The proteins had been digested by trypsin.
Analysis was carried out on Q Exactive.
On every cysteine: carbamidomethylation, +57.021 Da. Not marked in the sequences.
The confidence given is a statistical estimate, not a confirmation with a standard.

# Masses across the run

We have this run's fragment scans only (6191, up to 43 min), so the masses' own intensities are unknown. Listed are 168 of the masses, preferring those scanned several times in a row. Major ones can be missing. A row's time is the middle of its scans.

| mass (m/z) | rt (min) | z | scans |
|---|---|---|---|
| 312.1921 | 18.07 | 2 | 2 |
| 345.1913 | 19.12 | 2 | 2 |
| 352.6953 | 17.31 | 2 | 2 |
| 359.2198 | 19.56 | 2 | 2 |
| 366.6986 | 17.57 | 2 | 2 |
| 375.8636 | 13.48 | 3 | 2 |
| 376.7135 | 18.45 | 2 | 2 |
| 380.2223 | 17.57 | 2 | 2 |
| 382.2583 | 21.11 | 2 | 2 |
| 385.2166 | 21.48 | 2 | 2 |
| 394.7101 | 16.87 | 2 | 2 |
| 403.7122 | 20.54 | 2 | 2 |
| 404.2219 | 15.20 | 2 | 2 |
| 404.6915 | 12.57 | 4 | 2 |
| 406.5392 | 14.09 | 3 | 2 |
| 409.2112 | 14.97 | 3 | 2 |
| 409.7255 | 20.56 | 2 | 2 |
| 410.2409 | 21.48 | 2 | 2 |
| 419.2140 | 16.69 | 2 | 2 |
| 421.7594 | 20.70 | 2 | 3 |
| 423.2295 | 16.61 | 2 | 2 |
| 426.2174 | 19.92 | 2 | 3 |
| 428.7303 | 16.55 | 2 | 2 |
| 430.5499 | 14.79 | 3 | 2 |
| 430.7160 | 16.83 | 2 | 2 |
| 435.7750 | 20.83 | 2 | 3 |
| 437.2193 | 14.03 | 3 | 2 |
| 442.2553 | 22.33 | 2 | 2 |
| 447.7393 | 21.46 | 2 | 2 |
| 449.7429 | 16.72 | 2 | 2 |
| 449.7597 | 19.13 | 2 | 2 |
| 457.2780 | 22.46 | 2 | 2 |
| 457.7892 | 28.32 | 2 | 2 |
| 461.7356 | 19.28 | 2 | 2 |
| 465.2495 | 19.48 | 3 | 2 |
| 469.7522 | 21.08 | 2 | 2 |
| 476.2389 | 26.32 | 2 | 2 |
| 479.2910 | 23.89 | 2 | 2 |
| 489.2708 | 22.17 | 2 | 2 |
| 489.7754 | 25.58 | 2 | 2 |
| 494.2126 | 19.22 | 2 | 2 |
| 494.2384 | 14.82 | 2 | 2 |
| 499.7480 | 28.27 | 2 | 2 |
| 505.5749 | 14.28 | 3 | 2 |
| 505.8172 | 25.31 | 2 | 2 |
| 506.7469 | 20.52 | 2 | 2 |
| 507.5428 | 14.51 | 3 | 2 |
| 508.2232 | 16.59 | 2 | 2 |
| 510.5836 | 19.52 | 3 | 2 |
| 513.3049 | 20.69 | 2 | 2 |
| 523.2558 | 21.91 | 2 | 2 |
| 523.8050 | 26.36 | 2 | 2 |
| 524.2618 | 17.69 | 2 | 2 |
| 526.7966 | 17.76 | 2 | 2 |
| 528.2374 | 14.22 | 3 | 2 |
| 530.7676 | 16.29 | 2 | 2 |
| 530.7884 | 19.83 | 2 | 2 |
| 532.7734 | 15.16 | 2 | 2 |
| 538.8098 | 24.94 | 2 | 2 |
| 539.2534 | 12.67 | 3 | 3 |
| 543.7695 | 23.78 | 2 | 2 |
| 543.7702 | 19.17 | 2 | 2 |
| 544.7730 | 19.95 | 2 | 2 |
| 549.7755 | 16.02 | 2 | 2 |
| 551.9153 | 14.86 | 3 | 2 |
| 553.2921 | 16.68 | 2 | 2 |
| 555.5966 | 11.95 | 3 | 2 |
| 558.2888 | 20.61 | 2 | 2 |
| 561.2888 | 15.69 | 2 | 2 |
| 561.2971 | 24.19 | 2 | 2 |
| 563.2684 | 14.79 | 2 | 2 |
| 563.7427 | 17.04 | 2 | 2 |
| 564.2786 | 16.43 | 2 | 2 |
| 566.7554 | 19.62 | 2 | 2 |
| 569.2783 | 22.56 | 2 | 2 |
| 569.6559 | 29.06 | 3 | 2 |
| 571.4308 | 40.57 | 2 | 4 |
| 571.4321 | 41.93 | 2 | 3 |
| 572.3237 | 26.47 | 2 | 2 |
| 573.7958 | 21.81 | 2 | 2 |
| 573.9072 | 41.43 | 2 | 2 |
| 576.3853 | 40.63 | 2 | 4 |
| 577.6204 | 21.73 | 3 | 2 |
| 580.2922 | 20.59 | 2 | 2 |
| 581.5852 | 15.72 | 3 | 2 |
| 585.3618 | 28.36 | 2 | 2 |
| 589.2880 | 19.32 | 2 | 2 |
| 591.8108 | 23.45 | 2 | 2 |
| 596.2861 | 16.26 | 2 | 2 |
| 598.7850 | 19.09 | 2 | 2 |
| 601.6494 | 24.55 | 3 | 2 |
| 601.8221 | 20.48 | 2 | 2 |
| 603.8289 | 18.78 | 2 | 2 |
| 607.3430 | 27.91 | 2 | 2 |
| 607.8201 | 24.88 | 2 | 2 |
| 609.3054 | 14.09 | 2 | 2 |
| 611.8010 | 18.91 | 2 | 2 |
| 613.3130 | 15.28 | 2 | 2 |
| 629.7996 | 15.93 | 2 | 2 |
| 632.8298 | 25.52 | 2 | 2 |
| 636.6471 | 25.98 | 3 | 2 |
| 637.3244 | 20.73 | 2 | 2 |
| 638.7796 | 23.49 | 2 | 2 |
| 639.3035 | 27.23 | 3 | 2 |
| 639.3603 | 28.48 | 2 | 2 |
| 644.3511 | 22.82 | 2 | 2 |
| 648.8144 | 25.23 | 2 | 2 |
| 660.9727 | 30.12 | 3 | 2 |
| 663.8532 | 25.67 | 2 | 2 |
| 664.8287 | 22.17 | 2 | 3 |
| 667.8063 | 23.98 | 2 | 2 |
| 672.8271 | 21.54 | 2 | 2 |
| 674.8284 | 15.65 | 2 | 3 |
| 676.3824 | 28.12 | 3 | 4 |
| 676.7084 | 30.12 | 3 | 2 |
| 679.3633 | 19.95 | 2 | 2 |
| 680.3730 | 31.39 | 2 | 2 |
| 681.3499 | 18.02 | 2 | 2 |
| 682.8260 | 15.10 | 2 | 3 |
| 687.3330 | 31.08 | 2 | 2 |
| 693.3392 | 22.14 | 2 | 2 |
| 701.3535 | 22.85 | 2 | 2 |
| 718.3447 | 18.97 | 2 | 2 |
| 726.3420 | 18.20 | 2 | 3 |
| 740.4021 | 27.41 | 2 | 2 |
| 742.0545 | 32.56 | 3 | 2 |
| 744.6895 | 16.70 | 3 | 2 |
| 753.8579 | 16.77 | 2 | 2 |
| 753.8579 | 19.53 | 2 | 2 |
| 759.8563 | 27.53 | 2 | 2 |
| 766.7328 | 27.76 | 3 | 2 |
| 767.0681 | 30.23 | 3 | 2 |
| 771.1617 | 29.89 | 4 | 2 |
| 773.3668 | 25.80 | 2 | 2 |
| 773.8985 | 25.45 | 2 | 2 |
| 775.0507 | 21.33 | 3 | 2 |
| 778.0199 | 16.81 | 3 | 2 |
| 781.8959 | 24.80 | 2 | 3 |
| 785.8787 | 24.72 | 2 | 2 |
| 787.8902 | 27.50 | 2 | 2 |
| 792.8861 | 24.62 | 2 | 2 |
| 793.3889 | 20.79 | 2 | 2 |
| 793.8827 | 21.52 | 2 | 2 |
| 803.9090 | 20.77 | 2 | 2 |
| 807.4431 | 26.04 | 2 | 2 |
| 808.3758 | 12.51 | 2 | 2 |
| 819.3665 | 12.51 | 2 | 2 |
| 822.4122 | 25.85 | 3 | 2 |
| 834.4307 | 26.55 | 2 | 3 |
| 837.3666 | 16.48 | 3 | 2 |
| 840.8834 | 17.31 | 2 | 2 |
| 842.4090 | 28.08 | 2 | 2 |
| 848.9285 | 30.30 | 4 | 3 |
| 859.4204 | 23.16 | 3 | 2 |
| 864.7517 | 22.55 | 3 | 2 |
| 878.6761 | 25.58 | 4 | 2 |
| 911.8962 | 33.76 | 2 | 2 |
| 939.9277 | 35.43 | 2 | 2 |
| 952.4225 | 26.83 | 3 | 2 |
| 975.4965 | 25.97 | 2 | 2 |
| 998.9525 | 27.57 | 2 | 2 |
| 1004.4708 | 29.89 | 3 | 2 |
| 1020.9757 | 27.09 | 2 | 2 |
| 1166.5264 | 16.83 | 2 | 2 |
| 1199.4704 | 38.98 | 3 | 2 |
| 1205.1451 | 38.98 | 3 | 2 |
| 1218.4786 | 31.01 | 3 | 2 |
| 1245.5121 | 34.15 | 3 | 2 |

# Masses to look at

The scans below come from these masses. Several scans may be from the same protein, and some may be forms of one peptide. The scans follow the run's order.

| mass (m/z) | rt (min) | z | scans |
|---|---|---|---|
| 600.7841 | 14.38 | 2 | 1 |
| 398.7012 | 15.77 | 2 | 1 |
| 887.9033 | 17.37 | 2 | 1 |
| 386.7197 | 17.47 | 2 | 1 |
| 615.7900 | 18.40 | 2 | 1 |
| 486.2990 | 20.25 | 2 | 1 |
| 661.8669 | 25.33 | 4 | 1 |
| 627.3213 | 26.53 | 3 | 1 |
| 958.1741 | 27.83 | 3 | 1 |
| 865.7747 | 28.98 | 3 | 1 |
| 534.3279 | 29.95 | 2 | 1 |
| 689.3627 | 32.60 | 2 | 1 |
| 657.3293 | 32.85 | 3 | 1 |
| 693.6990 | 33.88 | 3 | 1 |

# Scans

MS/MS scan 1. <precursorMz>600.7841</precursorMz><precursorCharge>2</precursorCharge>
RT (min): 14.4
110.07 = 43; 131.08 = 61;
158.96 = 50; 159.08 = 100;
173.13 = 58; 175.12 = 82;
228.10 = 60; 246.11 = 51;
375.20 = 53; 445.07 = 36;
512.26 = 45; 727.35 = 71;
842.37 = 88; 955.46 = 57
Putative peptide: TGSLDTNHAER [0.99]
Matched peaks: y(1) (175.12) | y(3) (375.20) | y(4) (512.26) | y(6) (727.35) | y(7) (842.37) | y(8) (955.46) | b(2) (159.08) | b(3) (246.11) | b(3)-H2O (228.10) | a(2) (131.08) | immonium H (110.07)

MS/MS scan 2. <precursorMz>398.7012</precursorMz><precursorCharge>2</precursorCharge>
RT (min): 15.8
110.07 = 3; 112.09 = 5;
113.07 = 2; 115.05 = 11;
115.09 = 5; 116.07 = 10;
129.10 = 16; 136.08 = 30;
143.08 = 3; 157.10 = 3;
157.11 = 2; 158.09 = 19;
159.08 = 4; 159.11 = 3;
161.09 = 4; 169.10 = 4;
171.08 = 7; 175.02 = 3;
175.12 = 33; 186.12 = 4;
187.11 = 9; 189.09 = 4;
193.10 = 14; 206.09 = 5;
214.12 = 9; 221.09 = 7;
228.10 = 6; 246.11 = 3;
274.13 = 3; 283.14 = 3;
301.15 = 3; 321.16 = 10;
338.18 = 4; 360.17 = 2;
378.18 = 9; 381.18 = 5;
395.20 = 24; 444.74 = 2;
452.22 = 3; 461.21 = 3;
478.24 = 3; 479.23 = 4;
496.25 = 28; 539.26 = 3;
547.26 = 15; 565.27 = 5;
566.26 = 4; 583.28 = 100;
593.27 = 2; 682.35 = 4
Putative peptide: GGVSTGYR [0.99]
Matched peaks: y(1) (175.12) | y(2) (338.18) | y(3) (395.20) | y(4) (496.25) | y(5) (583.28) | y(6) (682.35) | b(2) (115.05) | b(3) (214.12) | b(4) (301.15) | y(1)-H2O (157.11) | y(1)-NH3 (158.09) | y(2)-NH3 (321.16) | y(3)-NH3 (378.18) | y(4)-H2O (478.24) | y(4)-NH3 (479.23) | y(5)-H2O (565.27) | y(5)-NH3 (566.26) | b(4)-H2O (283.14) | a(3) (186.12) | internal GV-CO (129.10) | internal GV (157.10) | internal TG (159.08) | internal VS-CO (159.11) | internal ST-CO (161.09) | internal VS-H2O (169.10) | internal ST-H2O (171.08) | internal VS (187.11) | internal ST (189.09) | internal GY-CO (193.10) | internal GY (221.09) | internal STG-H2O (228.10) | internal STG (246.11) | immonium R-NH3 (112.09) | immonium Y (136.08)

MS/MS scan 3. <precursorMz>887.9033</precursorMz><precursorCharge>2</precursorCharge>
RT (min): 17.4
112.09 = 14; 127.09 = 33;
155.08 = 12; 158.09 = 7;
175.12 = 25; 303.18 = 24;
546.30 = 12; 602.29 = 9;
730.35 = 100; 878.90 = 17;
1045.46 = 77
Putative peptide: NEIIEMAETYDYQR [0.60]; alternatively another sequence or form [0.40]
Matched peaks: y(1) (175.12) | y(2) (303.18) | y(8) (1045.46) | b(6) (730.35) | y(1)-NH3 (158.09) | prec-H2O++ (878.90) | immonium R-NH3 (112.09)

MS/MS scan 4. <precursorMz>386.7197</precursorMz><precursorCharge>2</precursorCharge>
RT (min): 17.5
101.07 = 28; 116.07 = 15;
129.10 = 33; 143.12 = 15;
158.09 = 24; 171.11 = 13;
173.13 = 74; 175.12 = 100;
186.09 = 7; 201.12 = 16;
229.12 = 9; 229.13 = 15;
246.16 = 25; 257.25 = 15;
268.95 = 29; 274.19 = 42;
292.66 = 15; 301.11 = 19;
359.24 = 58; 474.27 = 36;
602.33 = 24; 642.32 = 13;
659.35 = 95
Putative peptide: LGQDLAR [0.99]
Matched peaks: y(1) (175.12) | y(2) (246.16) | y(3) (359.24) | y(4) (474.27) | y(5) (602.33) | y(6) (659.35) | b(2) (171.11) | y(1)-NH3 (158.09) | y(2)-NH3 (229.13) | y(5)-H2O++ (292.66) | y(6)-NH3 (642.32) | a(2) (143.12) | internal GQ (186.09) | internal DL-CO (201.12) | internal DL (229.12) | internal GQD (301.11) | immonium Q (101.07)

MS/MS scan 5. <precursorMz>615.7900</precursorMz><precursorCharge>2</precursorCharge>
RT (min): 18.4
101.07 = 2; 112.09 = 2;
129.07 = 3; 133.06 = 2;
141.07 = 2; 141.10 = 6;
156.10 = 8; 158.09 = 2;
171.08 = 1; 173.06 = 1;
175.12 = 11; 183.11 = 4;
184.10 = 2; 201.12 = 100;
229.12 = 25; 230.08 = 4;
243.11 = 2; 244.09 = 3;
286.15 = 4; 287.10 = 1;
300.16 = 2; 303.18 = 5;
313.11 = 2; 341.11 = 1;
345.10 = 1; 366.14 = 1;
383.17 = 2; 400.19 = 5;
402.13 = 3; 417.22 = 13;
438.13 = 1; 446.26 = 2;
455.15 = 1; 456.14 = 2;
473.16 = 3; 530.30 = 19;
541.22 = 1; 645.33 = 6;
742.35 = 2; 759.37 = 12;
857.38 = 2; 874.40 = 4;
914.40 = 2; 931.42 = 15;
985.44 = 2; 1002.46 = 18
Putative peptide: DIAGDNDINQR [0.99]
Matched peaks: y(1) (175.12) | y(2) (303.18) | y(3) (417.22) | y(4) (530.30) | y(5) (645.33) | y(6) (759.37) | y(7) (874.40) | y(8) (931.42) | y(9) (1002.46) | b(2) (229.12) | b(3) (300.16) | y(1)-NH3 (158.09) | y(2)-NH3 (286.15) | y(3)-NH3 (400.19) | y(6)-NH3 (742.35) | y(7)-NH3 (857.38) | y(8)-NH3 (914.40) | y(9)-NH3 (985.44) | a(2) (201.12) | internal AG (129.07) | internal GD (173.06) | internal DN (230.08) | internal NQ (243.11) | internal AGD (244.09) | internal GDN (287.10) | internal DND (345.10) | internal GDND (402.13) | immonium Q (101.07) | immonium R-NH3 (112.09)

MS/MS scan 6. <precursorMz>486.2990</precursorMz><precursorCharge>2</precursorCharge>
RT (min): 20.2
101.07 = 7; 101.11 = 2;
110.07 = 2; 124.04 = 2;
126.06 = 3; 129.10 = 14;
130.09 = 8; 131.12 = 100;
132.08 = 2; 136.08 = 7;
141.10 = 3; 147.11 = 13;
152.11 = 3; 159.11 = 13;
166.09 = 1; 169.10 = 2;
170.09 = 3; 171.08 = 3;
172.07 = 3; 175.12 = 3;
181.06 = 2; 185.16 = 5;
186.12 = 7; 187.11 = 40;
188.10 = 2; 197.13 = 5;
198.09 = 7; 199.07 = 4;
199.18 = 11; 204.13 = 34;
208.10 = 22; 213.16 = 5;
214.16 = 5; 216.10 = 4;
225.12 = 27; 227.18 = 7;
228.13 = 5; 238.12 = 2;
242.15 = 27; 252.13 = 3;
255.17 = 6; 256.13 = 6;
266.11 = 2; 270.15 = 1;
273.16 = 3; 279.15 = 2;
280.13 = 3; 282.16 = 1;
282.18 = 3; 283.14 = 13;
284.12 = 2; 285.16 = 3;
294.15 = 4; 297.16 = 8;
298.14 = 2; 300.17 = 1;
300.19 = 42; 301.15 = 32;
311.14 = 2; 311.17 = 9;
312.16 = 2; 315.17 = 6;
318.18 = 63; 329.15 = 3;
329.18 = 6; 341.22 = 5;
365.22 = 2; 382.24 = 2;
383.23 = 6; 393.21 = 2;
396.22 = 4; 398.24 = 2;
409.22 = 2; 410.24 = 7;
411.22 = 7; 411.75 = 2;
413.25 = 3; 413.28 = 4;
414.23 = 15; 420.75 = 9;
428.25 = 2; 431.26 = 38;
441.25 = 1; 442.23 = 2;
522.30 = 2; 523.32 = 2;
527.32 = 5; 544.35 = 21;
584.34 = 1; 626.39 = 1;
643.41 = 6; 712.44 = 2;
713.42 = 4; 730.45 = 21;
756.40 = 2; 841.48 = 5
Putative peptide: LQSVIINGK [0.99]
Matched peaks: y(1) (147.11) | y(2) (204.13) | y(3) (318.18) | y(4) (431.26) | y(5) (544.35) | y(6) (643.41) | y(7) (730.45) | b(2) (242.15) | b(3) (329.18) | b(4) (428.25) | y(1)-H2O (129.10) | y(1)-NH3 (130.09) | y(2)-H2O (186.12) | y(2)-NH3 (187.11) | y(3)-H2O (300.17) | y(3)-NH3 (301.15) | y(4)-H2O (413.25) | y(4)-NH3 (414.23) | y(5)-NH3 (527.32) | y(6)-NH3 (626.39) | y(7)-H2O (712.44) | y(7)-NH3 (713.42) | y(8)-NH3 (841.48) | y(8)-H2O++ (420.75) | b(2)-NH3 (225.12) | b(3)-H2O (311.17) | b(3)-NH3 (312.16) | b(4)-H2O (410.24) | b(4)-NH3 (411.22) | b(5)-H2O (523.32) | a(2) (214.16) | internal NG (172.07) | internal VI-CO (185.16) | internal QS-CO (188.10) | internal QS-H2O (198.09) | internal II-CO (199.18) | internal VI (213.16) | internal QS (216.10) | internal II (227.18) | internal IN (228.13) | internal SVI-H2O (282.18) | internal ING (285.16) | internal QSV-H2O (297.16) | internal SVI (300.19) | internal QSV (315.17) | internal IIN (341.22) | internal IING (398.24) | internal SVII (413.28) | immonium Q (101.07) | immonium K (101.11)

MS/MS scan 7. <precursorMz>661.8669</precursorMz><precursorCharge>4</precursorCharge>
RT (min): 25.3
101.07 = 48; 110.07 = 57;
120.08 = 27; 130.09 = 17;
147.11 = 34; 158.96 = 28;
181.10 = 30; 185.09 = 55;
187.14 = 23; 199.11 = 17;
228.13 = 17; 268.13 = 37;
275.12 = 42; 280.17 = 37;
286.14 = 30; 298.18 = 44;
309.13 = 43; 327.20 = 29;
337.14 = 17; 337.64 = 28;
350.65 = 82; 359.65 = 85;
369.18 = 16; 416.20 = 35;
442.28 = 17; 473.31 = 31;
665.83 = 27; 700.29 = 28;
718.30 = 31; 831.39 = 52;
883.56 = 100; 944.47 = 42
Putative peptide: HHNNNTLITTTTIQATPTVINLVK [0.90]
Matched peaks: y(1) (147.11) | y(4) (473.31) | y(8) (883.56) | y(8)++ (442.28) | b(2) (275.12) | b(5)++ (309.13) | b(6) (718.30) | b(6)++ (359.65) | b(7) (831.39) | b(7)++ (416.20) | b(8) (944.47) | y(1)-NH3 (130.09) | b(6)-H2O (700.29) | b(6)-H2O++ (350.65) | b(12)-H2O++ (665.83) | internal TP-H2O (181.10) | internal TP (199.11) | internal IN (228.13) | internal PTV-H2O (280.17) | internal PTV (298.18) | internal VIN (327.20) | immonium Q (101.07) | immonium H (110.07)

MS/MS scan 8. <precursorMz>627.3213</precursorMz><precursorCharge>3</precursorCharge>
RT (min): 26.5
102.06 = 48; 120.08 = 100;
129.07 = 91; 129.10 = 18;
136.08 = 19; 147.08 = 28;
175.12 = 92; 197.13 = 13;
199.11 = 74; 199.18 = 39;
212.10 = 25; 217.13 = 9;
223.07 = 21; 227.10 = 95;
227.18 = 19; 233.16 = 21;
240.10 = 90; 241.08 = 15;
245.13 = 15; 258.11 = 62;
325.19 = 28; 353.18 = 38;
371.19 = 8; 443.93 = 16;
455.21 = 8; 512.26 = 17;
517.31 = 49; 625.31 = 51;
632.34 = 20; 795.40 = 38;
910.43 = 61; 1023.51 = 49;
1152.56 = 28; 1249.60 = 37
Putative peptide: EQIIFPEIDYDKVDR [0.99]
Matched peaks: y(1) (175.12) | y(4) (517.31) | y(5) (632.34) | y(6) (795.40) | y(7) (910.43) | y(8) (1023.51) | y(8)++ (512.26) | y(9) (1152.56) | y(10) (1249.60) | y(10)++ (625.31) | b(2) (258.11) | b(3) (371.19) | b(2)-H2O (240.10) | b(2)-NH3 (241.08) | b(3)-H2O (353.18) | a(1) (102.06) | internal PE-CO (199.11) | internal II-CO (199.18) | internal FP-CO (217.13) | internal PE (227.10) | internal II (227.18) | internal FP (245.13) | internal PEID (455.21) | immonium F (120.08) | immonium Y (136.08)

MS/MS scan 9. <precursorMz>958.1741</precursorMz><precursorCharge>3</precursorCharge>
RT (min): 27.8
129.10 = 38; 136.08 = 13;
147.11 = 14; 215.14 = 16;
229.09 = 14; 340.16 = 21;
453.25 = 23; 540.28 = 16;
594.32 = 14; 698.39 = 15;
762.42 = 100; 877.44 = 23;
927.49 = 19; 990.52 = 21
Putative peptide: KVNQLDTQLTLNNADTLIDPAGNLYK [0.90]
Matched peaks: y(1) (147.11) | y(5) (594.32) | y(7) (762.42) | y(8) (877.44) | y(9) (990.52) | b(6) (698.39) | b(8) (927.49) | y(1)-H2O (129.10) | b(4)-NH3 (453.25) | internal LT (215.14) | internal NN (229.09) | internal PAGN (340.16) | immonium Y (136.08)

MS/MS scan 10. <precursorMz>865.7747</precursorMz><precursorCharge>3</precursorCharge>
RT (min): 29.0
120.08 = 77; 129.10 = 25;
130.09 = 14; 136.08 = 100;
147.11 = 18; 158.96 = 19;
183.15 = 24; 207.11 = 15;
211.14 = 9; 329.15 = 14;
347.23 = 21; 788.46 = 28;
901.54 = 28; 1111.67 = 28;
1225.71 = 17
Putative peptide: KDSGNTNQGSFYAGGPLIDNVLSLK [0.90]
Matched peaks: y(1) (147.11) | y(3) (347.23) | y(7) (788.46) | y(8) (901.54) | y(10) (1111.67) | y(12) (1225.71) | y(1)-H2O (129.10) | y(1)-NH3 (130.09) | internal PL-CO (183.15) | internal PL (211.14) | internal DNV (329.15) | immonium F (120.08) | immonium Y (136.08)

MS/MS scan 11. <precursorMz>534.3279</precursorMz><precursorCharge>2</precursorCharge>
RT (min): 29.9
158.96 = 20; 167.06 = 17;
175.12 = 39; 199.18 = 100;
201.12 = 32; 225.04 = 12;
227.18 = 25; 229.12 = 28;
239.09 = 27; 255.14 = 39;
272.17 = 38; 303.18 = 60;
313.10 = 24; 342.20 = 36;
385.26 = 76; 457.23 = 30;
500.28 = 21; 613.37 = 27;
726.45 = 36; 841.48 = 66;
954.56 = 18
Putative peptide: ILDLLDIPR [0.99]
Matched peaks: y(1) (175.12) | y(2) (272.17) | y(3) (385.26) | y(4) (500.28) | y(5) (613.37) | y(6) (726.45) | y(7) (841.48) | y(8) (954.56) | b(2) (227.18) | b(3) (342.20) | y(2)-NH3 (255.14) | a(2) (199.18) | internal LD-CO (201.12) | internal LD (229.12) | internal DLLD (457.23)

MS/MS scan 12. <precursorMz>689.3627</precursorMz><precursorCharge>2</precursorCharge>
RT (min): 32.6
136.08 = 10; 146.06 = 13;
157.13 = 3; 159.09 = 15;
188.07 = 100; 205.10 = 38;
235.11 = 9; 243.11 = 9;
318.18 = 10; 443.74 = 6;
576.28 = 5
Putative peptide: YAVNQLGGSVALW [0.90]
Matched peaks: y(1) (205.10) | y(2) (318.18) | b(2) (235.11) | b(5) (576.28) | internal NQ (243.11) | immonium Y (136.08) | immonium W (159.09)

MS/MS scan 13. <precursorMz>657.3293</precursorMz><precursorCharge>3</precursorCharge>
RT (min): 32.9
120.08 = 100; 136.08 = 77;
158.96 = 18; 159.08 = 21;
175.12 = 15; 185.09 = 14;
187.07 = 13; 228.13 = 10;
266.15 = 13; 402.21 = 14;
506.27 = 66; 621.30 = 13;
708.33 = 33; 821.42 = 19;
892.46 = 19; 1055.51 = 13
Putative peptide: DAFGGLAPSVYALSDSPFR [0.90]
Matched peaks: y(1) (175.12) | y(4) (506.27) | y(5) (621.30) | y(6) (708.33) | y(7) (821.42) | y(8) (892.46) | y(9) (1055.51) | b(2) (187.07) | y(3)-NH3 (402.21) | a(2) (159.08) | internal PS (185.09) | internal GGL (228.13) | immonium F (120.08) | immonium Y (136.08)

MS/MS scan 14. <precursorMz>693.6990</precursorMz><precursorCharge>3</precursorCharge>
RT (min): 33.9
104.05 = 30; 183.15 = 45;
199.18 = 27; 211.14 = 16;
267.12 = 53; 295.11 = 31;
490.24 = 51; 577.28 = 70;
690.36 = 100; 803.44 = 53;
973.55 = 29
Putative peptide: MYVNWTTPIGLIISPSMR [0.90]
Matched peaks: y(4) (490.24) | y(5) (577.28) | y(6) (690.36) | y(7) (803.44) | y(9) (973.55) | b(2) (295.11) | a(2) (267.12) | internal PI-CO (183.15) | internal PI (211.14) | immonium M (104.05)

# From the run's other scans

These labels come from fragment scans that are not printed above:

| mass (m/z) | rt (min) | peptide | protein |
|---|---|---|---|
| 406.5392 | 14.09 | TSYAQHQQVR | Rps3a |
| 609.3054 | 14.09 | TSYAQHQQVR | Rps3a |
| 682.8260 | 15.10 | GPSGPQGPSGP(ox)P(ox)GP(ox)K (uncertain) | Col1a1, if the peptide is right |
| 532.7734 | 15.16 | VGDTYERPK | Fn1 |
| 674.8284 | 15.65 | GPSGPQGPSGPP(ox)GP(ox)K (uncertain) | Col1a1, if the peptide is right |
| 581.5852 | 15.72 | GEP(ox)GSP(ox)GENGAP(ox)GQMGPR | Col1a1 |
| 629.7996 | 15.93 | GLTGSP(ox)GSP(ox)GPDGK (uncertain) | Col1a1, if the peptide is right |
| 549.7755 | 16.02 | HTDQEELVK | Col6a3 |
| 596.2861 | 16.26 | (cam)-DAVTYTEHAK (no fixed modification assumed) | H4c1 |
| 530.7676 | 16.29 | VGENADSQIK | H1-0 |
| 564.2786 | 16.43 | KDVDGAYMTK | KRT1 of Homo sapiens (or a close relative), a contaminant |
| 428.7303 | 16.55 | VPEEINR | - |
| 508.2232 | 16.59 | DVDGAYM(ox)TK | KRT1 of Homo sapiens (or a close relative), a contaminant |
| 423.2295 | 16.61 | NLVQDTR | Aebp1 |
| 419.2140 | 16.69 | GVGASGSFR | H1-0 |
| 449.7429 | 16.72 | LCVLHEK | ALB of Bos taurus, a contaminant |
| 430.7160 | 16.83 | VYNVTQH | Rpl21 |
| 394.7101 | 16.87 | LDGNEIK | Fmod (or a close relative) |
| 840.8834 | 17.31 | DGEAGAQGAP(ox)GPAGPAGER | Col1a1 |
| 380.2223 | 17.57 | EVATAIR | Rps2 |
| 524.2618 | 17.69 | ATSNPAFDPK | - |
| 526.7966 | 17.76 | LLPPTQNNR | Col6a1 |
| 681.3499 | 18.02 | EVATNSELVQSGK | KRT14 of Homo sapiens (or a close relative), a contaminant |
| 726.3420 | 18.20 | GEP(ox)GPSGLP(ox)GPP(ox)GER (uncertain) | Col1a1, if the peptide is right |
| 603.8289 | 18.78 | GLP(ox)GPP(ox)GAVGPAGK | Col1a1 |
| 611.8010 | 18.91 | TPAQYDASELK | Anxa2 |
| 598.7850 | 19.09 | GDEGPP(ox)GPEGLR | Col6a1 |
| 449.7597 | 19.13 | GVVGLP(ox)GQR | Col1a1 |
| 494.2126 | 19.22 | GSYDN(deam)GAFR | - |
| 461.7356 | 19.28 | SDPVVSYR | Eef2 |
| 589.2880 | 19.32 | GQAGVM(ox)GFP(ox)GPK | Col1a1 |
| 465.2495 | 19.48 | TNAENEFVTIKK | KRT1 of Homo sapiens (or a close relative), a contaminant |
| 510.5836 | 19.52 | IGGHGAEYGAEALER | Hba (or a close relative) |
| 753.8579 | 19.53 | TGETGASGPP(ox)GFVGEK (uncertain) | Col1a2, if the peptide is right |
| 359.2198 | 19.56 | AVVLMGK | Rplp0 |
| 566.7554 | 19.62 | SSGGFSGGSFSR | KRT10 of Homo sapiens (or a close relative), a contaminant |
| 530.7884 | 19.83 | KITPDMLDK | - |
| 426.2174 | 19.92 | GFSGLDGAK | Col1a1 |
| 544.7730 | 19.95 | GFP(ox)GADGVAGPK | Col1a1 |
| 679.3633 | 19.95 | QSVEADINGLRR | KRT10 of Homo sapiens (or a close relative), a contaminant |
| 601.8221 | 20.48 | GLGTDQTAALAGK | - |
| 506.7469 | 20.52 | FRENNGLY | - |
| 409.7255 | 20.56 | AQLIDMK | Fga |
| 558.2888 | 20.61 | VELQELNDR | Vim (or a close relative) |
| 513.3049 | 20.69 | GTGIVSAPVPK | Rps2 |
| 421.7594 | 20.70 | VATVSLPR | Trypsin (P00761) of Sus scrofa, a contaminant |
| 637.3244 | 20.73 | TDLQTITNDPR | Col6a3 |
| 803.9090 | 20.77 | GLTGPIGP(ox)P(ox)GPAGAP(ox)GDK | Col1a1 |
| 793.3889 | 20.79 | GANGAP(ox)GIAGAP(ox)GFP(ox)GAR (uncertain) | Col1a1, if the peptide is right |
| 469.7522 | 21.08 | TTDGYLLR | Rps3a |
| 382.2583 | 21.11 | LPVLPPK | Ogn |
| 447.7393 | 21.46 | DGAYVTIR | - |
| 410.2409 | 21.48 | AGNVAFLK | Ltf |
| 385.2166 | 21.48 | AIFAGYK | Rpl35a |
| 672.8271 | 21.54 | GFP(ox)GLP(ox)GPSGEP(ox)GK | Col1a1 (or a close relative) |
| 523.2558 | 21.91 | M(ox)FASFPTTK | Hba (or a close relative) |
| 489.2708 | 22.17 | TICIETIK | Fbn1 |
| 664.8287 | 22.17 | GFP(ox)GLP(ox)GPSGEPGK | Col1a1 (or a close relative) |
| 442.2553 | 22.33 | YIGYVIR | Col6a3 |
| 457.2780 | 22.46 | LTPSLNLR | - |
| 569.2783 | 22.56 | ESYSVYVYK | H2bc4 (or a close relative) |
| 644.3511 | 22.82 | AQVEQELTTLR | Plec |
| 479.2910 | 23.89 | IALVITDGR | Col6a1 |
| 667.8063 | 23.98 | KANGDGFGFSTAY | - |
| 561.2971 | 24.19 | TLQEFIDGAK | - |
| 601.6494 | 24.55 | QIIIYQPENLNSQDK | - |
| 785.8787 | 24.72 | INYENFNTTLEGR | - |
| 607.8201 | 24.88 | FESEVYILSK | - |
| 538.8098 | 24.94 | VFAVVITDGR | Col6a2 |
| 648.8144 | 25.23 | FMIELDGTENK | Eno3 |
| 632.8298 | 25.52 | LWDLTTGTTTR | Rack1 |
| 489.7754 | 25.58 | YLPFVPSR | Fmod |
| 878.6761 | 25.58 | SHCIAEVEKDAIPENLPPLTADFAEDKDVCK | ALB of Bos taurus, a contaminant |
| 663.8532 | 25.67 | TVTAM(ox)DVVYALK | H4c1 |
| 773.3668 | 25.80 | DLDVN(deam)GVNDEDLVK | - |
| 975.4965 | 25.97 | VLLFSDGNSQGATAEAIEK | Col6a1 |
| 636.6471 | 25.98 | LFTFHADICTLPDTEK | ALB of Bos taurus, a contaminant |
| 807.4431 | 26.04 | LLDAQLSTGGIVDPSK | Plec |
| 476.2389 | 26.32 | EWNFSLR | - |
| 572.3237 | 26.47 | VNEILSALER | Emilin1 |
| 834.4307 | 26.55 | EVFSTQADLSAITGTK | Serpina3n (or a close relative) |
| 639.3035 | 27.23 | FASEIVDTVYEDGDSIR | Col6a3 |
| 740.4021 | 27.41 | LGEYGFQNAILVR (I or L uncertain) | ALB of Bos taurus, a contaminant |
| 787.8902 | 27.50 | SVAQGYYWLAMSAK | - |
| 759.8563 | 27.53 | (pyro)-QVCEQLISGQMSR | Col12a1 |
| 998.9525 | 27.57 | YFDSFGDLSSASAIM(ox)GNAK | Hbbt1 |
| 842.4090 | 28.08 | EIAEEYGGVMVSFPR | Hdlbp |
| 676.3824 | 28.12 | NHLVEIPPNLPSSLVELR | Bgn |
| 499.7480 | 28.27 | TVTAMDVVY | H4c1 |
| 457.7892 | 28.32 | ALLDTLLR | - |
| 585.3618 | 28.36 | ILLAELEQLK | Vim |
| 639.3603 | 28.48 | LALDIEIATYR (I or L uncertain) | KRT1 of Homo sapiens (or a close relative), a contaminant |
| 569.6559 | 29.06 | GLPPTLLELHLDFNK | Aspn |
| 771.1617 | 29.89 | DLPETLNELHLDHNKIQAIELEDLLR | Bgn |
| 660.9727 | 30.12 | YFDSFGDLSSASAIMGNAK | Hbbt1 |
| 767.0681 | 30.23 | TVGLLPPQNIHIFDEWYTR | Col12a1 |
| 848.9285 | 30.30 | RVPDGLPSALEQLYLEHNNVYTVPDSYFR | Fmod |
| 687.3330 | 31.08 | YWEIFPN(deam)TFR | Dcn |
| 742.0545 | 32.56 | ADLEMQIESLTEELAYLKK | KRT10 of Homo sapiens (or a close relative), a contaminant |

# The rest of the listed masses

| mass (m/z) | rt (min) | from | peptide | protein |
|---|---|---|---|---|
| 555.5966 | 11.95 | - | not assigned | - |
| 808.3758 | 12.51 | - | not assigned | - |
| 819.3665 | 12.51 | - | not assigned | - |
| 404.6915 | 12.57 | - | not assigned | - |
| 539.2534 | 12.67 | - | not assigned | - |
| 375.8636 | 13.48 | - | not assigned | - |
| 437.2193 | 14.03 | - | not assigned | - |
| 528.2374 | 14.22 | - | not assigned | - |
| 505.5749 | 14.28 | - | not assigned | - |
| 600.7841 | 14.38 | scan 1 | TGSLDTNHAER | - |
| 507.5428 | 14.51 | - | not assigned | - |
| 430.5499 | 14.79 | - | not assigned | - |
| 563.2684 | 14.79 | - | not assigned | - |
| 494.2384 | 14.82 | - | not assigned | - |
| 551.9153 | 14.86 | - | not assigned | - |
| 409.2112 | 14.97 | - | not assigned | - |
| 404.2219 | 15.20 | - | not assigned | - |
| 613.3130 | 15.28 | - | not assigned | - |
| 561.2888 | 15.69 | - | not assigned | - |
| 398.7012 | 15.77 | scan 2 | GGVSTGYR | - |
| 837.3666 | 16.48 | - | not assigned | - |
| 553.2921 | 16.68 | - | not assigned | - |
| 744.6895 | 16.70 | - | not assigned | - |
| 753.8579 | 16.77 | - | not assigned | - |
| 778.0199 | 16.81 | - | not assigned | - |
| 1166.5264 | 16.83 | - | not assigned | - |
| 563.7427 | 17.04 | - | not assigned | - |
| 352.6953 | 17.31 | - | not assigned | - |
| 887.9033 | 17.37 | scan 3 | NEIIEMAETYDYQR (uncertain) | - |
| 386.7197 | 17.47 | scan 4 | LGQDLAR | - |
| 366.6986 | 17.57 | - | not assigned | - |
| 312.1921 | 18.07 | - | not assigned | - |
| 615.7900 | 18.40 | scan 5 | DIAGDNDINQR | - |
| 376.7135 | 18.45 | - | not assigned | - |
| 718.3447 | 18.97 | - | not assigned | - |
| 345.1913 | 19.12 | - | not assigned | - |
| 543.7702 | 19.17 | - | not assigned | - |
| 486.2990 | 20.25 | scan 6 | LQSVIINGK | - |
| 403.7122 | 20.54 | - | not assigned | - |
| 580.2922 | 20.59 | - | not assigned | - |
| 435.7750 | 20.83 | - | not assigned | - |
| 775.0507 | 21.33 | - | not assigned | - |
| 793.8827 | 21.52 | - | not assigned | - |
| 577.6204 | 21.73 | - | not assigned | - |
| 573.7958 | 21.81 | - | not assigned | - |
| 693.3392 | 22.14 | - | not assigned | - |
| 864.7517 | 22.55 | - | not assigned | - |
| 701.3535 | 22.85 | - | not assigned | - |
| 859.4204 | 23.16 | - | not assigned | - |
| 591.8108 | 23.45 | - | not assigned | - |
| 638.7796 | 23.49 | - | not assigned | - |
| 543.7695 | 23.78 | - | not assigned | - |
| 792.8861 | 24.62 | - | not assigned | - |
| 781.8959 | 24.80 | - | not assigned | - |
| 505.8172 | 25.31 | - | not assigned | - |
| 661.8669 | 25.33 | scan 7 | HHNNNTLITTTTIQATPTVINLVK | - |
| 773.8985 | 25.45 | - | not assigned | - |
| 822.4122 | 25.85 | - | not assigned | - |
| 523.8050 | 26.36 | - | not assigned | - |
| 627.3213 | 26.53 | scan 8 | EQIIFPEIDYDKVDR | - |
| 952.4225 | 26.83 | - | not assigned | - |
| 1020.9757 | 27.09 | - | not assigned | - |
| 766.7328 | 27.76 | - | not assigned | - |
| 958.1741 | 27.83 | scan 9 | KVNQLDTQLTLNNADTLIDPAGNLYK | - |
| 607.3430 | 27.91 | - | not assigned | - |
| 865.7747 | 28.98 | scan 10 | KDSGNTNQGSFYAGGPLIDNVLSLK | - |
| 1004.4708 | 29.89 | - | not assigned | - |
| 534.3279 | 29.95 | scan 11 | ILDLLDIPR | - |
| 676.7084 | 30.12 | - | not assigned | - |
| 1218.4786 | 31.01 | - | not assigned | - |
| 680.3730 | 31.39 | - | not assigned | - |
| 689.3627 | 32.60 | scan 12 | YAVNQLGGSVALW | - |
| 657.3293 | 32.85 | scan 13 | DAFGGLAPSVYALSDSPFR | - |
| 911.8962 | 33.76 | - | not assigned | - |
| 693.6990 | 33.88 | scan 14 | MYVNWTTPIGLIISPSMR | - |
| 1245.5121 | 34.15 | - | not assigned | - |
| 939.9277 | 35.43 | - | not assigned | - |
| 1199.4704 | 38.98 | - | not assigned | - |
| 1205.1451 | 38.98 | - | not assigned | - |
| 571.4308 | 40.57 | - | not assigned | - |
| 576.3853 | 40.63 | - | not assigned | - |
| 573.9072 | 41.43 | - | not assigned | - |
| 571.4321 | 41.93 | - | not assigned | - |